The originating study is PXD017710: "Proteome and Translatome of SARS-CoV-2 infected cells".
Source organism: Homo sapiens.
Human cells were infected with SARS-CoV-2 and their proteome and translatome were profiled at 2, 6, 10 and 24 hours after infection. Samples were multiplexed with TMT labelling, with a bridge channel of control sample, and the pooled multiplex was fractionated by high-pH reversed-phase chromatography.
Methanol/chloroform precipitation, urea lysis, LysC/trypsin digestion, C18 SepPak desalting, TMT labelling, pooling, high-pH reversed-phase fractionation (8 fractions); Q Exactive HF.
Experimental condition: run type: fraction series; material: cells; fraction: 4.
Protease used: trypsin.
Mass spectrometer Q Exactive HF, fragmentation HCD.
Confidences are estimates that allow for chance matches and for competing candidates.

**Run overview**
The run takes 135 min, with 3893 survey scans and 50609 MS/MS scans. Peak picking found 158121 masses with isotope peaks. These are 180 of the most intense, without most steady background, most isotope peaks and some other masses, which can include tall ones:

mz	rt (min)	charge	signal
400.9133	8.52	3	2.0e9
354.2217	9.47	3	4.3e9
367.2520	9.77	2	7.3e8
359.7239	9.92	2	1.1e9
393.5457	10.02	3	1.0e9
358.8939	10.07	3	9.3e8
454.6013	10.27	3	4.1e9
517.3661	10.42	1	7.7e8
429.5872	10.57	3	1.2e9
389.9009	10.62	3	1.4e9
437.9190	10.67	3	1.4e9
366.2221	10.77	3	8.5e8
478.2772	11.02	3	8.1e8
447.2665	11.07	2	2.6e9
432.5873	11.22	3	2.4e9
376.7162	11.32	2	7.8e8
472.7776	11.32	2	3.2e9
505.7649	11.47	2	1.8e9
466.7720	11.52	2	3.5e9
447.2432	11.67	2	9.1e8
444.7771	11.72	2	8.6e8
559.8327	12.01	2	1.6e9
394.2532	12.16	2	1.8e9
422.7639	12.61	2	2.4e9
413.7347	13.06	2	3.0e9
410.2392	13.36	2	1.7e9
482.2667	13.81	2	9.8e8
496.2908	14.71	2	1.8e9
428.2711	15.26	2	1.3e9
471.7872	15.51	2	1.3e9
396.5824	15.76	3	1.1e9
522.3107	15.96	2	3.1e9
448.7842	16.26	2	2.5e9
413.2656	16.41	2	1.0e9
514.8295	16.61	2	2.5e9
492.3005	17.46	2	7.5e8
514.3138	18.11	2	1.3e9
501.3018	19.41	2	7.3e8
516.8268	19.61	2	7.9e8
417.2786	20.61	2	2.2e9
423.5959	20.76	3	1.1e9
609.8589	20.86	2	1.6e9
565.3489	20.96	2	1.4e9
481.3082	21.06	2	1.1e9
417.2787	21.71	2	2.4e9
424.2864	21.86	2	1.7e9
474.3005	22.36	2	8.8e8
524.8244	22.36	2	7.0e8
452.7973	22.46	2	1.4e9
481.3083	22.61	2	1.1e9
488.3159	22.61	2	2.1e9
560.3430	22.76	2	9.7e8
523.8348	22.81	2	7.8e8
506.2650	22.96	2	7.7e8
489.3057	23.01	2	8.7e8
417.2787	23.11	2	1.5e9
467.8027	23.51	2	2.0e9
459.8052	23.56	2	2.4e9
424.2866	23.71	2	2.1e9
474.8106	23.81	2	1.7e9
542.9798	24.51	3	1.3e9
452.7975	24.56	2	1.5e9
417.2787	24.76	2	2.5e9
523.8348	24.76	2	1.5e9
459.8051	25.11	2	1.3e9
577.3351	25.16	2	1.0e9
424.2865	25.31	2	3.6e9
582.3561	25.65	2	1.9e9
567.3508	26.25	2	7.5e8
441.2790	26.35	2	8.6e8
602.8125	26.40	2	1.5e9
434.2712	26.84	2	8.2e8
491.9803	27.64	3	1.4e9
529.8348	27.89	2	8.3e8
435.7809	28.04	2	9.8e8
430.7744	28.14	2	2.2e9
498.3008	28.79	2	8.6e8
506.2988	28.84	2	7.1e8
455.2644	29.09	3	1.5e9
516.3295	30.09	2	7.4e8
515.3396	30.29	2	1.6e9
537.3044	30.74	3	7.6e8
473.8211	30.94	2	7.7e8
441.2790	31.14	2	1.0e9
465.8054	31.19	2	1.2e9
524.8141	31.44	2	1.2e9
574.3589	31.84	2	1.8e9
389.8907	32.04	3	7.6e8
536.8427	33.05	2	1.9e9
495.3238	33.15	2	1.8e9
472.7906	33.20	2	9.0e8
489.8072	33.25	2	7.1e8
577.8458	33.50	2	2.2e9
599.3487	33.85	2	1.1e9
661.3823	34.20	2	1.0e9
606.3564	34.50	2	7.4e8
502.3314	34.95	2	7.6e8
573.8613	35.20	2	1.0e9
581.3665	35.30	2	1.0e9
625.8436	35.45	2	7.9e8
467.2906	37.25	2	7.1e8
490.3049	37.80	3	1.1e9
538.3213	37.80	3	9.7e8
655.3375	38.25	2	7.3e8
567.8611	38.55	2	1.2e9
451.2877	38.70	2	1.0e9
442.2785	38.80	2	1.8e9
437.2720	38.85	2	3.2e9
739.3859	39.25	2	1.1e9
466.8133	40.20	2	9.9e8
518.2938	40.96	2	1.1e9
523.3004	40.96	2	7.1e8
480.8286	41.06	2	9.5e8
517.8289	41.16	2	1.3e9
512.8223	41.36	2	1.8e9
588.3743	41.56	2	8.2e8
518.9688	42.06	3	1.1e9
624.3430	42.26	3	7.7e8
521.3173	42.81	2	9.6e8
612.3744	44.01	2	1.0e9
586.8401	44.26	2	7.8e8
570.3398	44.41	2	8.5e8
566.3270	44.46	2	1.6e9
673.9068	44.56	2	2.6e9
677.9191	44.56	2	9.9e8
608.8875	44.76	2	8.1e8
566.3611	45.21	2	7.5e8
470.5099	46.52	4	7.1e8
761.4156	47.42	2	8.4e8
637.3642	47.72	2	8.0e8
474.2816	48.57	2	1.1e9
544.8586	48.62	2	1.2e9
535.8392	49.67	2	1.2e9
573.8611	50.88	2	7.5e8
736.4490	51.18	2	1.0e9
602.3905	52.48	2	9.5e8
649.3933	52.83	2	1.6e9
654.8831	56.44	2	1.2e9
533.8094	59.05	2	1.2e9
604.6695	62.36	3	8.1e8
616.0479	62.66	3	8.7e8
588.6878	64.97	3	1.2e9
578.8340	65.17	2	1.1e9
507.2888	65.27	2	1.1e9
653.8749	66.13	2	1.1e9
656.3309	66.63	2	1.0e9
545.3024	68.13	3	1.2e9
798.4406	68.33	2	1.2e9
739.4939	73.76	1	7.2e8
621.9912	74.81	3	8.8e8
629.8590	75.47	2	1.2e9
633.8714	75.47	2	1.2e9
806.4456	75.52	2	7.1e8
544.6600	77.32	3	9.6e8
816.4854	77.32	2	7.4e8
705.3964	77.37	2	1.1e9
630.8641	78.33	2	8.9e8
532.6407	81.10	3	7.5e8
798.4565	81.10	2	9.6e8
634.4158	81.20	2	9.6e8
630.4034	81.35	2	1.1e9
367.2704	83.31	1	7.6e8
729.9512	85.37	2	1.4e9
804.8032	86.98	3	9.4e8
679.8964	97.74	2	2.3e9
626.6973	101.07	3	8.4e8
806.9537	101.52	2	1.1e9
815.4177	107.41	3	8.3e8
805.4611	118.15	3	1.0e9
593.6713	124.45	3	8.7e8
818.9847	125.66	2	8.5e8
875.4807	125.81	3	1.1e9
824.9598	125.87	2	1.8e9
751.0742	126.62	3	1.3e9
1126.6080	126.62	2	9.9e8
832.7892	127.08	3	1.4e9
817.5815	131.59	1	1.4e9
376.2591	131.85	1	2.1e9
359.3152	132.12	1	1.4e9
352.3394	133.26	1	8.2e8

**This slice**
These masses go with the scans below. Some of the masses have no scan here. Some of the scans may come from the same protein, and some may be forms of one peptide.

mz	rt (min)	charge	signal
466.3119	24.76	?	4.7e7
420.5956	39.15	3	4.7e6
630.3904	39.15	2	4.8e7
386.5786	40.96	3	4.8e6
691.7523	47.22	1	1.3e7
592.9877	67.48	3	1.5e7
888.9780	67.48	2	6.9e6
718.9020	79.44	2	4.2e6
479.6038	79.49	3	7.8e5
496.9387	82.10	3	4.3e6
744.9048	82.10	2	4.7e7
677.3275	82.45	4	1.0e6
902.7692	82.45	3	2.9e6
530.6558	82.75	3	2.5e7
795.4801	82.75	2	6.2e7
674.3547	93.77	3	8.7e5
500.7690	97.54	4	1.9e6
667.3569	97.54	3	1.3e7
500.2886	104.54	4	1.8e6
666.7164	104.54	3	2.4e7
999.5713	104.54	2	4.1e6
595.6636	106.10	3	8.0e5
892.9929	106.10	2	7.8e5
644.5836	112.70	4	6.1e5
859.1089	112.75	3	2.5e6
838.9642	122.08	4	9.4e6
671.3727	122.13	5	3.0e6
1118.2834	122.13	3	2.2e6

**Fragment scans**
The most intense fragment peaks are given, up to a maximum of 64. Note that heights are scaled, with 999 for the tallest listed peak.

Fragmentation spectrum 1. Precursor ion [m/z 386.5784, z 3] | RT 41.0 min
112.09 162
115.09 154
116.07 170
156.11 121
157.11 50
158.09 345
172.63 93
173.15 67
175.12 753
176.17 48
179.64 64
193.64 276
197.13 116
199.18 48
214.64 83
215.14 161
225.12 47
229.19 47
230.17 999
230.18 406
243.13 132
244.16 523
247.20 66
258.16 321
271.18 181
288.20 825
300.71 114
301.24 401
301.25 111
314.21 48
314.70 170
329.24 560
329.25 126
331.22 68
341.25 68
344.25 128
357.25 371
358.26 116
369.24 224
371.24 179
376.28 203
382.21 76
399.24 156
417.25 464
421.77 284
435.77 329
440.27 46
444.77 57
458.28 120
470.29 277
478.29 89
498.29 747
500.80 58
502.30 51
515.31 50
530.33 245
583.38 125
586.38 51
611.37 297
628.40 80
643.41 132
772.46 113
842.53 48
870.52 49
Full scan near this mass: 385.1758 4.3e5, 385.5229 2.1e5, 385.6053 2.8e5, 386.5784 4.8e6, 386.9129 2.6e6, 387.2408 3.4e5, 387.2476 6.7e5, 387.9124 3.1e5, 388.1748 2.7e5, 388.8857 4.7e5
Possible peptides:
* [+229.1629]-RELLELR - weak
* [+229.1629]-RELIELR - weak
Source protein: Protein TFG (TFG, Q92734) (or a close relative)
Identified fragments, assuming the first: 112.09 [immonium R-NH3] | 157.11 [y1-H2O] | 158.09 [y1-NH3] | 175.12 [y1] | 193.64 [b1 2+] | 215.14 [int EL-CO] | 225.12 [int EL-H2O] | 230.17 [cleaved tag] | 243.13 [int EL] | 258.16 [b2 2+] | 271.18 [y2-NH3] | 288.20 [y2] | 314.70 [b3 2+] | 371.24 [b4 2+] | 399.24 [y3-H2O] | 417.25 [y3] | 435.77 [b5 2+] | 498.29 [b2-NH3] | 515.31 [b2] | 530.33 [y4] | 611.37 [b3-NH3] | 628.40 [b3] | 643.41 [y5] | 772.46 [y6] | 842.53 [a5] | 870.52 [b5]

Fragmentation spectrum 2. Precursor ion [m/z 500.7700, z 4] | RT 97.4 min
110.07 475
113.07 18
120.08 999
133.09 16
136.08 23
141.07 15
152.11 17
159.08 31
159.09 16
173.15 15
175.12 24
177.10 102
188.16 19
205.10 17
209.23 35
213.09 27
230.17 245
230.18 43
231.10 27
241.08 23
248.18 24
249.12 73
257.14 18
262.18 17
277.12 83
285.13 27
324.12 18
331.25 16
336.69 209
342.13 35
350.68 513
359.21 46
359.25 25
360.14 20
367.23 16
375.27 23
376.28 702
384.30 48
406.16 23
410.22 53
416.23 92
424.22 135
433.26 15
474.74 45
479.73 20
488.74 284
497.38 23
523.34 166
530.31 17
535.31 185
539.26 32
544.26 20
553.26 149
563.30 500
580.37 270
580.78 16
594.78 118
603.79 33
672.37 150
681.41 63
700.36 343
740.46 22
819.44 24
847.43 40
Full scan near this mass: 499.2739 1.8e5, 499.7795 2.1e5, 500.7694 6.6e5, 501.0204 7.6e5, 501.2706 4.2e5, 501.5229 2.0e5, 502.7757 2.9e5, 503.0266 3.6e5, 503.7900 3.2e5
Possible peptides:
* [+229.1629]-EGFHFEETLTGFK[+229.1629] - very strong
Source protein: Phosphopentomutase (PGM2, Q96G03)
Identified fragments: 110.07 [immonium H] | 120.08 [immonium F] | 141.07 [int TG-H2O] | 159.08 [int TG] | 177.10 [int GF-CO] | 205.10 [int GF] | 213.09 [int ET-H2O] | 230.17 [cleaved tag] | 231.10 [int ET] | 249.12 [int FE-CO] | 257.14 [int FH-CO] | 262.18 [y2 2+] | 277.12 [int FE] | 285.13 [int FH] | 342.13 [int EET-H2O] | 350.68 [b4 2+] | 359.21 [b1] | 359.25 [y1-NH3] | 360.14 [int EET] | 376.28 [y1] | 406.16 [int FEE] | 416.23 [b2] | 424.22 [b5 2+] | 479.73 [b6-H2O 2+] | 488.74 [b6 2+] | 523.34 [y2] | 535.31 [a3] | 544.26 [b7-H2O 2+] | 553.26 [b7 2+] | 563.30 [b3] | 580.37 [y3] | 594.78 [b8-H2O 2+] | 603.79 [b8 2+] | 672.37 [a4] | 681.41 [y4] | 700.36 [b4] | 819.44 [a5] | 847.43 [b5]

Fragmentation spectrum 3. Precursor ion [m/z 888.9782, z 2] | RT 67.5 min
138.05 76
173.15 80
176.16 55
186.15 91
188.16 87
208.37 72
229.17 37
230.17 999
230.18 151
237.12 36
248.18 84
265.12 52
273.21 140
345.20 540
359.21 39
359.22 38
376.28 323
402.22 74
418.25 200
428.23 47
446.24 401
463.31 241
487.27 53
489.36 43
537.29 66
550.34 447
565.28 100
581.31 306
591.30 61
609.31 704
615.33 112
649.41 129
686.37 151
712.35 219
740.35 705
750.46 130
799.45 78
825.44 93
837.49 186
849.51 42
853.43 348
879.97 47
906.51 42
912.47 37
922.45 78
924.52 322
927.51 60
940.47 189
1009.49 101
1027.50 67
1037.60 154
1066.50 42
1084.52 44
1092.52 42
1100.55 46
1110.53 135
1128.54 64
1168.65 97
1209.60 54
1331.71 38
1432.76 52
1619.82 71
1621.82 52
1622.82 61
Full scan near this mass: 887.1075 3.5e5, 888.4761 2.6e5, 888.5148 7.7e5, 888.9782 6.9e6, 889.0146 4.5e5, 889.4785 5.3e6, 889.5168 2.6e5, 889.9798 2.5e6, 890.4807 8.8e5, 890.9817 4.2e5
Possible peptides:
* [+229.1629]-DTYMLSSTVSSK[+229.1629] - very strong
Source protein: Phosphopentomutase (PGM2, Q96G03)
Identified fragments: 230.17 [cleaved tag] | 237.12 [int TY-CO] | 265.12 [int TY] | 345.20 [b1] | 376.28 [y1] | 418.25 [a2] | 428.23 [b2-H2O] | 446.24 [b2] | 463.31 [y2] | 550.34 [y3] | 581.31 [a3] | 591.30 [b3-H2O] | 609.31 [b3] | 649.41 [y4] | 712.35 [a4] | 740.35 [b4] | 750.46 [y5] | 825.44 [a5] | 837.49 [y6] | 853.43 [b5] | 879.97 [p-H2O 2+] | 906.51 [y7-H2O] | 912.47 [a6] | 922.45 [b6-H2O] | 924.52 [y7] | 940.47 [b6] | 1009.49 [b7-H2O] | 1027.50 [b7] | 1037.60 [y8] | 1100.55 [a8] | 1110.53 [b8-H2O] | 1128.54 [b8] | 1168.65 [y9] | 1209.60 [b9-H2O] | 1331.71 [y10] | 1432.76 [y11]

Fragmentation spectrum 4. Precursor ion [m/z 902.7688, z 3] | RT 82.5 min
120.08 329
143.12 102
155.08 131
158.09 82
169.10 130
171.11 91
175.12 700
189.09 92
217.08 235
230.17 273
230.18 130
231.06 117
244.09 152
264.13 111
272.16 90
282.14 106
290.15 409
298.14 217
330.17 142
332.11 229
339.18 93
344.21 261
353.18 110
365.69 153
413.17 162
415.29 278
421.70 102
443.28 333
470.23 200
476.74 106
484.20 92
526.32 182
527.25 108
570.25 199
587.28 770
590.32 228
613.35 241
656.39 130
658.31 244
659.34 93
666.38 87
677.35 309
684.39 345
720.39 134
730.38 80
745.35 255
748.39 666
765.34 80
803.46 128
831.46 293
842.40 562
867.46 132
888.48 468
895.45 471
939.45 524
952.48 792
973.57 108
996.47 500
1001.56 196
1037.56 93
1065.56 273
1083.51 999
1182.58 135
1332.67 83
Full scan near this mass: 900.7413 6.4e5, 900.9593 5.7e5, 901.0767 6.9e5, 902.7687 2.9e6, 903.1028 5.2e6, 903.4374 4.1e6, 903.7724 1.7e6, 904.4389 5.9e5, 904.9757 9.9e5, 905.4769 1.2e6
Possible peptides:
* [+229.1629]-NVM[+15.9949]SAFGLTDDQVSGPPSAPAEDR - very strong
Source protein: Protein TFG (TFG, Q92734)
Identified fragments: 120.08 [immonium F] | 143.12 [int GL-CO] | 155.08 [int GP] | 158.09 [y1-NH3] | 169.10 [int AP] | 171.11 [int GL] | 175.12 [y1] | 189.09 [int TD-CO] | 217.08 [int TD] | 230.17 [cleaved tag] | 231.06 [int DD] | 244.09 [int DQ] | 264.13 [int PPS-H2O] | 272.16 [int GLT] | 282.14 [int PPS] | 290.15 [y2] | 298.14 [int PAE] | 332.11 [int TDD] | 344.21 [b1] | 353.18 [int PPSA] | 413.17 [int PAED] | 415.29 [a2] | 421.70 [y8 2+] | 443.28 [b2] | 470.23 [y9 2+] | 526.32 [b3-CH4SO] | 570.25 [y5-NH3] | 587.28 [y5] | 590.32 [b3] | 613.35 [b4-CH4SO] | 658.31 [y6] | 659.34 [b4-H2O] | 677.35 [b4] | 684.39 [b5-CH4SO] | 720.39 [a5] | 730.38 [b5-H2O] | 745.35 [y7] | 748.39 [b5] | 831.46 [b6-CH4SO] | 842.40 [y8] | 867.46 [a6] | 888.48 [b7-CH4SO] | 895.45 [b6] | 939.45 [y9] | 952.48 [b7] | 996.47 [y10] | 1001.56 [b8-CH4SO] | 1037.56 [a8] | 1065.56 [b8] | 1083.51 [y11] | 1182.58 [y12] | 1332.67 [b11-CH4SO]

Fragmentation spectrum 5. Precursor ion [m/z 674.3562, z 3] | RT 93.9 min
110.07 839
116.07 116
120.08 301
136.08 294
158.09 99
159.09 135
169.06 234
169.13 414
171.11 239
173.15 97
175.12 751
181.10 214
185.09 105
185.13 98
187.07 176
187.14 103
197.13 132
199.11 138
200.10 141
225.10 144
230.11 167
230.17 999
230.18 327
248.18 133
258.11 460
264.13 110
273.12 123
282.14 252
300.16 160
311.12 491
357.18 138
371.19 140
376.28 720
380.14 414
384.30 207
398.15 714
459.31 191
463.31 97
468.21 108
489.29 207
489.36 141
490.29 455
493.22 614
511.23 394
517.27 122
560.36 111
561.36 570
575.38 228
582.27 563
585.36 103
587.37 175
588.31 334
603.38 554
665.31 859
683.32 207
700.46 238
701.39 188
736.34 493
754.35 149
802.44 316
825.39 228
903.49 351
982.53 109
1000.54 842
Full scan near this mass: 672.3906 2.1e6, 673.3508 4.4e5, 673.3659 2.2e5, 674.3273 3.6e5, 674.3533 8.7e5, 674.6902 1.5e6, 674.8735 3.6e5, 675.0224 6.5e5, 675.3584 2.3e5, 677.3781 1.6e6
Possible peptides:
* [+42.0106]-MHSLATAAPVPTTLAQVDR - very strong
Source protein: CCR4-NOT transcription complex subunit 9 (CNOT9, Q92600)
Identified fragments: 110.07 [immonium H] | 158.09 [y1-NH3] | 169.13 [int PV-CO] | 171.11 [int PT-CO] | 175.12 [y1] | 181.10 [int PT-H2O] | 185.13 [int LA] | 197.13 [int PV] | 199.11 [int PT] | 200.10 [int AQ] | 225.10 [int HS] | 273.12 [y2-NH3] | 282.14 [int PTT-H2O] | 300.16 [int PTT] | 311.12 [b2] | 380.14 [b3-H2O] | 398.15 [b3] | 493.22 [b4-H2O] | 511.23 [b4] | 517.27 [y4] | 582.27 [b5] | 588.31 [y5] | 665.31 [b6-H2O] | 683.32 [b6] | 701.39 [y6] | 736.34 [b7-H2O] | 754.35 [b7] | 802.44 [y7] | 825.39 [b8] | 903.49 [y8] | 982.53 [y9-H2O] | 1000.54 [y9]

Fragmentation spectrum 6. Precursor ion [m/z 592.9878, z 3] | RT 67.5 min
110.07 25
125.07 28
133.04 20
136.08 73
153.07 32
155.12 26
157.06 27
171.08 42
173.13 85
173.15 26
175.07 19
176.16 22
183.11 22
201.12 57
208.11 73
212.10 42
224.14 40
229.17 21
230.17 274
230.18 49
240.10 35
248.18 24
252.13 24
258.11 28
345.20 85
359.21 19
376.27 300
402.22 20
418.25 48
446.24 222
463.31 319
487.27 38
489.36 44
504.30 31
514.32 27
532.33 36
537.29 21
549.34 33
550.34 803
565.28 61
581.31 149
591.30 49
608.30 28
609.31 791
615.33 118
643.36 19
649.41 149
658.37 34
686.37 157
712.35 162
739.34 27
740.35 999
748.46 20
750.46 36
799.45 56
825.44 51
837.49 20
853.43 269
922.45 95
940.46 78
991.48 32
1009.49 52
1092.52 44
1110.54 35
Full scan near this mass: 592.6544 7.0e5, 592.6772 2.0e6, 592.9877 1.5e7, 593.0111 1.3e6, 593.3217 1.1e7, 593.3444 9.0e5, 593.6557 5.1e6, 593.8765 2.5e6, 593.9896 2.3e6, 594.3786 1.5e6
The same neutral mass as scan 3, in a different charge state and at about the same time. Recurring here: scan 3's b5, b6, y1, y2, y3, y4, y5 and y6.
Possible peptides:
* [+229.1629]-DTYMLSSTVSSK[+229.1629] - very strong
Source protein: Phosphopentomutase (PGM2, Q96G03)
Identified fragments: 136.08 [immonium Y] | 157.06 [int SS-H2O] | 173.13 [int LS-CO] | 175.07 [int SS] | 183.11 [int LS-H2O] | 201.12 [int LS] | 230.17 [cleaved tag] | 345.20 [b1] | 376.27 [y1] | 418.25 [a2] | 446.24 [b2] | 463.31 [y2] | 532.33 [y3-H2O] | 550.34 [y3] | 581.31 [a3] | 591.30 [b3-H2O] | 609.31 [b3] | 649.41 [y4] | 712.35 [a4] | 740.35 [b4] | 750.46 [y5] | 825.44 [a5] | 837.49 [y6] | 853.43 [b5] | 922.45 [b6-H2O] | 940.46 [b6] | 1009.49 [b7-H2O] | 1110.54 [b8-H2O]

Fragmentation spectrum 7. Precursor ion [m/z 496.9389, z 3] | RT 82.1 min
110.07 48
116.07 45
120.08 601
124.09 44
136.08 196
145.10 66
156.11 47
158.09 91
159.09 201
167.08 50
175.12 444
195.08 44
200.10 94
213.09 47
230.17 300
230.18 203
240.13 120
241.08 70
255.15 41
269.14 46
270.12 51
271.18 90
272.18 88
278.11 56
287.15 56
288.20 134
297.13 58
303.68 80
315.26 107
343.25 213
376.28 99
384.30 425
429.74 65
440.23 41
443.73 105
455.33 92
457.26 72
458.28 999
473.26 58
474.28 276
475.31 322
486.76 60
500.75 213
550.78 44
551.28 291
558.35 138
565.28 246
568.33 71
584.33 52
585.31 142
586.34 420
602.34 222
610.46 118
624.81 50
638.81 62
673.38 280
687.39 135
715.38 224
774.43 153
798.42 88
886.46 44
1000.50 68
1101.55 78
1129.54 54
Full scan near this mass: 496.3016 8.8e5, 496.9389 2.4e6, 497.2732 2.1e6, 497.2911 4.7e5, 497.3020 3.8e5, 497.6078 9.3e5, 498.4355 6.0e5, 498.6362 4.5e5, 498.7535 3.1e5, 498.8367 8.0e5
Possible peptides:
* [+229.1629]-LDQETAQWLR - very strong
Source protein: Phosphopentomutase (PGM2, Q96G03)
Identified fragments: 158.09 [y1-NH3] | 159.09 [immonium W] | 175.12 [y1] | 200.10 [int AQ] | 230.17 [cleaved tag] | 271.18 [y2-NH3] | 288.20 [y2] | 315.26 [a1] | 343.25 [b1] | 457.26 [y3-NH3] | 458.28 [b2] | 474.28 [y3] | 558.35 [a3] | 568.33 [b3-H2O] | 584.33 [y4-H2O] | 585.31 [y4-NH3] | 586.34 [b3] | 602.34 [y4] | 673.38 [y5] | 687.39 [a4] | 715.38 [b4] | 774.43 [y6] | 798.42 [b5-H2O]

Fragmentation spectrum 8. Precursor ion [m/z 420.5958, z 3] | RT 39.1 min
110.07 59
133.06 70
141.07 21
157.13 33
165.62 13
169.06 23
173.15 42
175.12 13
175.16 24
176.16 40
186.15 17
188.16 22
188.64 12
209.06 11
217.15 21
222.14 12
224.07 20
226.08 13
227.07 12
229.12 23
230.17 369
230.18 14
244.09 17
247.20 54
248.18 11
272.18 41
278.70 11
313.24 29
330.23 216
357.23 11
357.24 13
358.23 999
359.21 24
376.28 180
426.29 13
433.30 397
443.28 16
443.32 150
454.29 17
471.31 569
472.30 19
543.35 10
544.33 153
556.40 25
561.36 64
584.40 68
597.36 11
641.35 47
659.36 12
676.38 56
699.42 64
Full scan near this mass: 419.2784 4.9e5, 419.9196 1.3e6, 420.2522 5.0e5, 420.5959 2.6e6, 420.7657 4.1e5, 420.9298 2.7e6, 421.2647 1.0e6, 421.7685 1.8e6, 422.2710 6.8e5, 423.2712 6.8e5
Possible peptides:
* [+229.1629]-QLIDQGK[+229.1629] - very strong
Source protein: Phosphopentomutase (PGM2, Q96G03)
Identified fragments: 188.64 [y1 2+] | 217.15 [y2 2+] | 229.12 [int ID] | 230.17 [cleaved tag] | 244.09 [int DQ] | 330.23 [a1] | 358.23 [b1] | 376.28 [y1] | 433.30 [y2] | 443.32 [a2] | 454.29 [b2-NH3] | 471.31 [b2] | 543.35 [y3-H2O] | 544.33 [y3-NH3] | 556.40 [a3] | 561.36 [y3] | 584.40 [b3] | 659.36 [y4-NH3] | 676.38 [y4] | 699.42 [b4]

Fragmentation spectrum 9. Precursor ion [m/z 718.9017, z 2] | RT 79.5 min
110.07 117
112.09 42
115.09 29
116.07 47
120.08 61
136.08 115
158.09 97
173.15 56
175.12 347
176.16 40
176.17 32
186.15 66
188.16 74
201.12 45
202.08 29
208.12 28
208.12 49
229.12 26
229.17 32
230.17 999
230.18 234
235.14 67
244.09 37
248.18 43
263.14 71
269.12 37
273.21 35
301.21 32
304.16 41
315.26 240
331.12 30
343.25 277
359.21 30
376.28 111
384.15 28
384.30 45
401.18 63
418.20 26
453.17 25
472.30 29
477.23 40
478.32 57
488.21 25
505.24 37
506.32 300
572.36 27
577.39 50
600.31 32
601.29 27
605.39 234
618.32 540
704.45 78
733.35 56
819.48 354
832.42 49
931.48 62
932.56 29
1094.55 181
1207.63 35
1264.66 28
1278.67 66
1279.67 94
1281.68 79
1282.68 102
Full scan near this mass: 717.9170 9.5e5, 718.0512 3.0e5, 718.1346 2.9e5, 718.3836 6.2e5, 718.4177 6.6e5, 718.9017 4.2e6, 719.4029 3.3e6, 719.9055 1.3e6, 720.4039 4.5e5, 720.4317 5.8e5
Possible peptides:
* [+229.1629]-IYVVDLSNER - very strong
Source protein: CUB domain-containing protein 1 (CDCP1, Q9H5V8)
Identified fragments: 112.09 [immonium R-NH3] | 136.08 [immonium Y] | 158.09 [y1-NH3] | 175.12 [y1] | 201.12 [int LS] | 202.08 [int SN] | 229.12 [int DL] | 230.17 [cleaved tag] | 235.14 [int YV-CO] | 244.09 [int NE] | 263.14 [int YV] | 304.16 [y2] | 315.26 [a1] | 331.12 [int SNE] | 343.25 [b1] | 401.18 [y3-NH3] | 418.20 [y3] | 477.23 [int YVVD] | 478.32 [a2] | 488.21 [y4-NH3] | 505.24 [y4] | 506.32 [b2] | 577.39 [a3] | 600.31 [y5-H2O] | 601.29 [y5-NH3] | 605.39 [b3] | 618.32 [y5] | 704.45 [b4] | 733.35 [y6] | 819.48 [b5] | 832.42 [y7] | 931.48 [y8] | 932.56 [b6] | 1094.55 [y9]

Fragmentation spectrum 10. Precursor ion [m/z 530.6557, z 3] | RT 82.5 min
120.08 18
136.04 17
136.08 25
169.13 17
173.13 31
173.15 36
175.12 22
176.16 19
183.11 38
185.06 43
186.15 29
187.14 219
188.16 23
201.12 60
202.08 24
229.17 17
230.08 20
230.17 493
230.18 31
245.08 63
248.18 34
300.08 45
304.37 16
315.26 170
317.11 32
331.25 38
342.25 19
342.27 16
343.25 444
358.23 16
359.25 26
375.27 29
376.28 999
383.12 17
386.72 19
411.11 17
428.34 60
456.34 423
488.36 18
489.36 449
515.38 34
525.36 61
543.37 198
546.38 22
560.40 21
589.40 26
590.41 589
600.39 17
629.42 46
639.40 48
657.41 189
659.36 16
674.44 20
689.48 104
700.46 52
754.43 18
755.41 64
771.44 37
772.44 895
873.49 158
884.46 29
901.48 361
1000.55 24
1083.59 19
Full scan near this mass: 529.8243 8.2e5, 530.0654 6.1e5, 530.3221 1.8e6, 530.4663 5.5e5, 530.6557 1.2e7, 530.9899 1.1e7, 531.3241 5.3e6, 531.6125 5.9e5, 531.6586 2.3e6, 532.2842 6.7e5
Possible peptides:
* [+229.1629]-LLSNDEVTIK[+229.1629] - very strong
Source protein: Protein TFG (TFG, Q92734)
Identified fragments: 173.13 [int LS-CO] | 183.11 [int LS-H2O] | 201.12 [int LS] | 202.08 [int SN] | 230.08 [int ND] | 230.17 [cleaved tag] | 245.08 [int DE] | 315.26 [a1] | 317.11 [int SND] | 343.25 [b1] | 359.25 [y1-NH3] | 376.28 [y1] | 428.34 [a2] | 456.34 [b2] | 489.36 [y2] | 515.38 [a3] | 525.36 [b3-H2O] | 543.37 [b3] | 590.41 [y3] | 629.42 [a4] | 639.40 [b4-H2O] | 657.41 [b4] | 689.48 [y4] | 754.43 [b5-H2O] | 755.41 [b5-NH3] | 772.44 [b5] | 873.49 [a6] | 884.46 [b6-NH3] | 901.48 [b6] | 1000.55 [b7] | 1083.59 [b8-H2O]

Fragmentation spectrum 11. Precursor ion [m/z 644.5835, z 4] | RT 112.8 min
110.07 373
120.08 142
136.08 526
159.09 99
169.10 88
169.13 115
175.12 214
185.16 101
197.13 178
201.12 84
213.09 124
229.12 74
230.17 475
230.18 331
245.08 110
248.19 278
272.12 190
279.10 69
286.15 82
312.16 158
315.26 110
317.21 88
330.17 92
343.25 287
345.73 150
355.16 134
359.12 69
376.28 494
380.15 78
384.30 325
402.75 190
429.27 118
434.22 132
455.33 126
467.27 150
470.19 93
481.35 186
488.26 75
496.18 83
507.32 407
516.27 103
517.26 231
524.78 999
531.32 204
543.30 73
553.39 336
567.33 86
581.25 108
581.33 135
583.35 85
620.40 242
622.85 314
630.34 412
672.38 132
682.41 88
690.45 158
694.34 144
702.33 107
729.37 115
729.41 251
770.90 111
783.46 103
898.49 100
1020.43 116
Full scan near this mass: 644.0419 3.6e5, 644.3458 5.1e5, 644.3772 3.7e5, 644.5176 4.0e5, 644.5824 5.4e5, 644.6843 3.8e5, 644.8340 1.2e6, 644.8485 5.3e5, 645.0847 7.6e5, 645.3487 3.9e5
Possible peptides:
* [+229.1629]-IPIHNEDITYDELVLM[+15.9949]MQR - strong
* [+229.1629]-IPIHNEDITYDELVLMM[+15.9949]QR - very weak
Source protein: Protein TFG (TFG, Q92734)
Identified fragments, assuming the first: 110.07 [immonium H] | 136.08 [immonium Y] | 175.12 [y1] | 230.17 [cleaved tag] | 286.15 [y2-NH3] | 312.16 [int DIT-H2O] | 315.26 [a1] | 330.17 [int DIT] | 343.25 [b1] | 345.73 [b4 2+] | 359.12 [int NED] | 380.15 [int TYD] | 402.75 [b5 2+] | 434.22 [y3] | 467.27 [b6 2+] | 496.18 [int HNED] | 516.27 [b7-NH3 2+] | 517.26 [y4-CH4SO] | 524.78 [b7 2+] | 553.39 [b3] | 581.25 [y4] | 581.33 [b8 2+] | 622.85 [b9-H2O 2+] | 630.34 [y5-CH4SO] | 690.45 [b4] | 694.34 [y5] | 729.41 [y6-CH4SO] | 770.90 [b11 2+]

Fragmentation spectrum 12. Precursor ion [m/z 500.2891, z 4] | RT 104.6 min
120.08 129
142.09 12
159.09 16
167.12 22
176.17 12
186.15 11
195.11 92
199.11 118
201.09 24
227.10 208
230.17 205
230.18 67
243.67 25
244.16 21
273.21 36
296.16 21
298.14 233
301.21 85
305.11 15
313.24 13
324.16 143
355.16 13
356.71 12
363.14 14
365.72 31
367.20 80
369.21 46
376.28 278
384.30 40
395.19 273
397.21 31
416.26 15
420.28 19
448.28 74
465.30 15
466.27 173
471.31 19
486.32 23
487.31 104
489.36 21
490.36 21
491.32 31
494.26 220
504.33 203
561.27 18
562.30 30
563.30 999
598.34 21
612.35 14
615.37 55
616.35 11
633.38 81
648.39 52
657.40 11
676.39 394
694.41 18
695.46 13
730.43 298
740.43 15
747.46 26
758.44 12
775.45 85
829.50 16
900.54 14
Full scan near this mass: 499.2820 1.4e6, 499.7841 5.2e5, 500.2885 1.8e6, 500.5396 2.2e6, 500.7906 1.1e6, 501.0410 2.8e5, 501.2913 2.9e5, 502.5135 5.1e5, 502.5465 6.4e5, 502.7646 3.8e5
Possible peptides:
* [+229.1629]-AFDLVPPEAVPEQK[+229.1629] - very strong
Source protein: Phosphopentomutase (PGM2, Q96G03)
Identified fragments: 120.08 [immonium F] | 167.12 [int PP-CO] | 195.11 [int PP] | 199.11 [int PE-CO] | 201.09 [int EA] | 227.10 [int PE] | 230.17 [cleaved tag] | 244.16 [y2-NH3 2+] | 273.21 [a1] | 298.14 [int PEA] | 301.21 [b1] | 324.16 [int PPE] | 355.16 [int PEQ] | 356.71 [y4-H2O 2+] | 365.72 [y4 2+] | 376.28 [y1] | 395.19 [int PPEA] | 397.21 [int PEAV] | 420.28 [a2] | 448.28 [b2] | 486.32 [y2-H2O] | 487.31 [y2-NH3] | 494.26 [int PPEAV] | 504.33 [y2] | 563.30 [b3] | 612.35 [y9 2+] | 615.37 [y3-H2O] | 616.35 [y3-NH3] | 633.38 [y3] | 648.39 [a4] | 676.39 [b4] | 730.43 [y4] | 747.46 [a5] | 775.45 [b5] | 829.50 [y5] | 900.54 [y6]

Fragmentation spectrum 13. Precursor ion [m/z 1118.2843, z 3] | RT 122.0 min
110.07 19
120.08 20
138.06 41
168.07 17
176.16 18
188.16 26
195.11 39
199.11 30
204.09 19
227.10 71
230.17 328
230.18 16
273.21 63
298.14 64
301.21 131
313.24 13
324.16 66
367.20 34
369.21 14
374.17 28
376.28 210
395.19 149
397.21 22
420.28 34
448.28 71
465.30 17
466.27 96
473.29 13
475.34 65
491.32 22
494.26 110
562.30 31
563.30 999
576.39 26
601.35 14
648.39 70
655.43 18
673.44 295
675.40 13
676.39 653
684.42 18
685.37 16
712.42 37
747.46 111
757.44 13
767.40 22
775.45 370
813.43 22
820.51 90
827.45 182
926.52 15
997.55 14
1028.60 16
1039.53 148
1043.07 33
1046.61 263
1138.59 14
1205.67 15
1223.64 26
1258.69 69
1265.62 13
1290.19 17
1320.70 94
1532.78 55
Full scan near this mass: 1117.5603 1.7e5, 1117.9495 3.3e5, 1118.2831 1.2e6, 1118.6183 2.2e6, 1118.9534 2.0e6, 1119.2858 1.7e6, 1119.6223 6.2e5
Against scan 12, this peptide measures about 1354.70 Da heavier. Recurring here: that scan's b1, b2, b3, b4, b5 and y1. Shifted by that mass, divided by the ion's charge: scan 12's y4 2+ to 1043.07 (y14 2+ here).
Possible peptides:
* [+229.1629]-AFDLVPPEAVPEQK[+229.1629]DPDPEFPTVK[+229.1629] - very strong
Source protein: Phosphopentomutase (PGM2, Q96G03)
Identified fragments: 120.08 [immonium F] | 195.11 [int PP] | 199.11 [int PT] | 227.10 [int PE] | 230.17 [cleaved tag] | 273.21 [a1] | 298.14 [int PEA] | 301.21 [b1] | 324.16 [int PPE] | 374.17 [int PEF] | 376.28 [y1] | 395.19 [int PPEA] | 397.21 [int PEAV] | 420.28 [a2] | 448.28 [b2] | 473.29 [int K[+229.1629]D] | 475.34 [y2] | 494.26 [int PPEAV] | 563.30 [b3] | 576.39 [y3] | 601.35 [int QK[+229.1629]D] | 648.39 [a4] | 655.43 [y4-H2O] | 673.44 [y4] | 676.39 [b4] | 685.37 [int K[+229.1629]DPD] | 712.42 [int PEQK[+229.1629]] | 747.46 [a5] | 757.44 [b5-H2O] | 775.45 [b5] | 820.51 [y5] | 827.45 [int PEQK[+229.1629]D] | 1028.60 [y7-H2O] | 1043.07 [y14 2+] | 1046.61 [y7] | 1258.69 [y9]

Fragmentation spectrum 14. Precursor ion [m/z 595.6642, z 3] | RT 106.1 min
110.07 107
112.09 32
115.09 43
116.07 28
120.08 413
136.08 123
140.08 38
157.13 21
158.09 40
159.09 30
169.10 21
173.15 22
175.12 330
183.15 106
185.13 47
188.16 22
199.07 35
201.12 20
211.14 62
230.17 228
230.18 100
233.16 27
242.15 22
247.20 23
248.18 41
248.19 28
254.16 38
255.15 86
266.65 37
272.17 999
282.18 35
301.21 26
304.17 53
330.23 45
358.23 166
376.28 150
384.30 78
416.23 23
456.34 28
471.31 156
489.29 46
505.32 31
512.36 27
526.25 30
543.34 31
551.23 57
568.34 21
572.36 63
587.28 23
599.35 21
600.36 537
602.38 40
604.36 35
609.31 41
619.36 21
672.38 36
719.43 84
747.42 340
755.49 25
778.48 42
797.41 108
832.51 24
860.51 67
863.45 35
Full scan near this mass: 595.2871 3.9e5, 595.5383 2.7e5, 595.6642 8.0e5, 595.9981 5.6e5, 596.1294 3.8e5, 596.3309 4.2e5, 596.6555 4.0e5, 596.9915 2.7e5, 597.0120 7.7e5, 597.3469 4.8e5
Possible peptides:
* [+229.1629]-QLEFLQPLAEDPR - very strong
Source protein: Carbohydrate sulfotransferase 3 (CHST3, Q7LGC8)
Identified fragments: 112.09 [immonium R-NH3] | 120.08 [immonium F] | 157.13 [int LA-CO] | 158.09 [y1-NH3] | 175.12 [y1] | 183.15 [int PL-CO] | 185.13 [int LA] | 211.14 [int PL] | 230.17 [cleaved tag] | 242.15 [int LQ] | 254.16 [y2-H2O] | 255.15 [y2-NH3] | 272.17 [y2] | 282.18 [int PLA] | 330.23 [a1] | 358.23 [b1] | 471.31 [b2] | 526.25 [int PLAED] | 572.36 [a3] | 587.28 [y5] | 600.36 [b3] | 719.43 [a4] | 747.42 [b4] | 797.41 [y7] | 832.51 [a5] | 860.51 [b5]

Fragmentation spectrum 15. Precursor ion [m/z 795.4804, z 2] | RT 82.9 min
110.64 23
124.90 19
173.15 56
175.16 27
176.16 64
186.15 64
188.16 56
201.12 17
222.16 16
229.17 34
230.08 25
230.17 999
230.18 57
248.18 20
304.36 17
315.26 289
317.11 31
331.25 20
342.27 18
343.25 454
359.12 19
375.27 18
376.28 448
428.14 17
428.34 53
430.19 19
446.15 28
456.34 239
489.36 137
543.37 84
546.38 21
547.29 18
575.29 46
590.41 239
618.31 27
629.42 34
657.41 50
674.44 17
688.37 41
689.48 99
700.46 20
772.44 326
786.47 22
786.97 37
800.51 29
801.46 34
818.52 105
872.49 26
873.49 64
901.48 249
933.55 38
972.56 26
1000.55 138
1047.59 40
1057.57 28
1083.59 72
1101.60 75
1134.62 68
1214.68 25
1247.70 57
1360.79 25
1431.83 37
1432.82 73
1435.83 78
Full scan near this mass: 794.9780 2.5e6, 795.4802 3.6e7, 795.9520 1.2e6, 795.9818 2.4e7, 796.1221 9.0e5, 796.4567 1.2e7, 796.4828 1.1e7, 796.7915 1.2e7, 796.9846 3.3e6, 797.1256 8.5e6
Same neutral mass as scan 10, at another charge and at about the same time. Shared peaks include that scan's b4, b5, b6, b7, y1, y2, y3 and y4.
Possible peptides:
* [+229.1629]-LLSNDEVTIK[+229.1629] - very strong
Source protein: Protein TFG (TFG, Q92734)
Identified fragments: 201.12 [int LS] | 230.08 [int ND] | 230.17 [cleaved tag] | 315.26 [a1] | 317.11 [int SND] | 343.25 [b1] | 359.12 [int NDE] | 376.28 [y1] | 428.34 [a2] | 430.19 [int LSND] | 446.15 [int SNDE] | 456.34 [b2] | 489.36 [y2] | 543.37 [b3] | 590.41 [y3] | 629.42 [a4] | 657.41 [b4] | 689.48 [y4] | 772.44 [b5] | 786.47 [p-H2O 2+] | 786.97 [p-NH3 2+] | 800.51 [y5-H2O] | 818.52 [y5] | 873.49 [a6] | 901.48 [b6] | 933.55 [y6] | 972.56 [a7] | 1000.55 [b7] | 1047.59 [y7] | 1083.59 [b8-H2O] | 1101.60 [b8] | 1134.62 [y8] | 1214.68 [b9] | 1247.70 [y9]

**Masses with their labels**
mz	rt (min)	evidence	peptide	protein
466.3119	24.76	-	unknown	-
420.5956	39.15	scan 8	[+229.1629]-QLIDQGK[+229.1629]	PGM2
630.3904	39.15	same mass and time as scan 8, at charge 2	[+229.1629]-QLIDQGK[+229.1629]	PGM2
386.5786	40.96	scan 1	[+229.1629]-RELLELR (I or L uncertain)	TFG (or a close relative)
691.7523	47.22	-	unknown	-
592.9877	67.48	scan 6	[+229.1629]-DTYMLSSTVSSK[+229.1629]	PGM2
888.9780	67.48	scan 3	[+229.1629]-DTYMLSSTVSSK[+229.1629]	PGM2
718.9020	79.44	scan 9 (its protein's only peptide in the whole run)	[+229.1629]-IYVVDLSNER	CDCP1 (rests on one peptide)
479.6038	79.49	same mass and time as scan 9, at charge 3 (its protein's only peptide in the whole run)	[+229.1629]-IYVVDLSNER	CDCP1 (rests on one peptide)
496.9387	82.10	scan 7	[+229.1629]-LDQETAQWLR	PGM2
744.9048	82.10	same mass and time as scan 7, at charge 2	[+229.1629]-LDQETAQWLR	PGM2
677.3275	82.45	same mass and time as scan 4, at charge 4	[+229.1629]-NVM[+15.9949]SAFGLTDDQVSGPPSAPAEDR	TFG
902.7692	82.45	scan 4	[+229.1629]-NVM[+15.9949]SAFGLTDDQVSGPPSAPAEDR	TFG
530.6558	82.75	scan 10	[+229.1629]-LLSNDEVTIK[+229.1629]	TFG
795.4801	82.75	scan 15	[+229.1629]-LLSNDEVTIK[+229.1629]	TFG
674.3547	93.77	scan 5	[+42.0106]-MHSLATAAPVPTTLAQVDR	CNOT9
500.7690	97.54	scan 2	[+229.1629]-EGFHFEETLTGFK[+229.1629]	PGM2
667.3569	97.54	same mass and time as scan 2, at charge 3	[+229.1629]-EGFHFEETLTGFK[+229.1629]	PGM2
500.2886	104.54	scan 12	[+229.1629]-AFDLVPPEAVPEQK[+229.1629]	PGM2
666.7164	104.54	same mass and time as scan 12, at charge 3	[+229.1629]-AFDLVPPEAVPEQK[+229.1629]	PGM2
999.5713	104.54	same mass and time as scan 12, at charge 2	[+229.1629]-AFDLVPPEAVPEQK[+229.1629]	PGM2
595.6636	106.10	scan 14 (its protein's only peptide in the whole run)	[+229.1629]-QLEFLQPLAEDPR	CHST3 (rests on one peptide)
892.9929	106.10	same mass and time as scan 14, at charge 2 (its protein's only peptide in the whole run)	[+229.1629]-QLEFLQPLAEDPR	CHST3 (rests on one peptide)
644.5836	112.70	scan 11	[+229.1629]-IPIHNEDITYDELVLM[+15.9949]MQR (site uncertain)	TFG
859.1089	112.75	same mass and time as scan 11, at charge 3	[+229.1629]-IPIHNEDITYDELVLM[+15.9949]MQR (site uncertain)	TFG
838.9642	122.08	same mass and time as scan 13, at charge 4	[+229.1629]-AFDLVPPEAVPEQK[+229.1629]DPDPEFPTVK[+229.1629]	PGM2
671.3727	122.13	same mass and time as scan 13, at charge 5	[+229.1629]-AFDLVPPEAVPEQK[+229.1629]DPDPEFPTVK[+229.1629]	PGM2
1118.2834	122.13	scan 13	[+229.1629]-AFDLVPPEAVPEQK[+229.1629]DPDPEFPTVK[+229.1629]	PGM2

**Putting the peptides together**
- Scans 1, 4, 10, 11 and 15: 4 peptides of Protein TFG (TFG, Q92734). These scans cover residues 24-42, 48-57, 107-113 and 180-203 of its 400 residues. 1 of the peptides could also come from a close relative.
- Scans 2, 3, 6, 7, 8, 12 and 13: 6 peptides of Phosphopentomutase (PGM2, Q96G03). These scans cover residues 15-24, 269-292, 371-382, 391-403 and 411-417 of its 612 residues.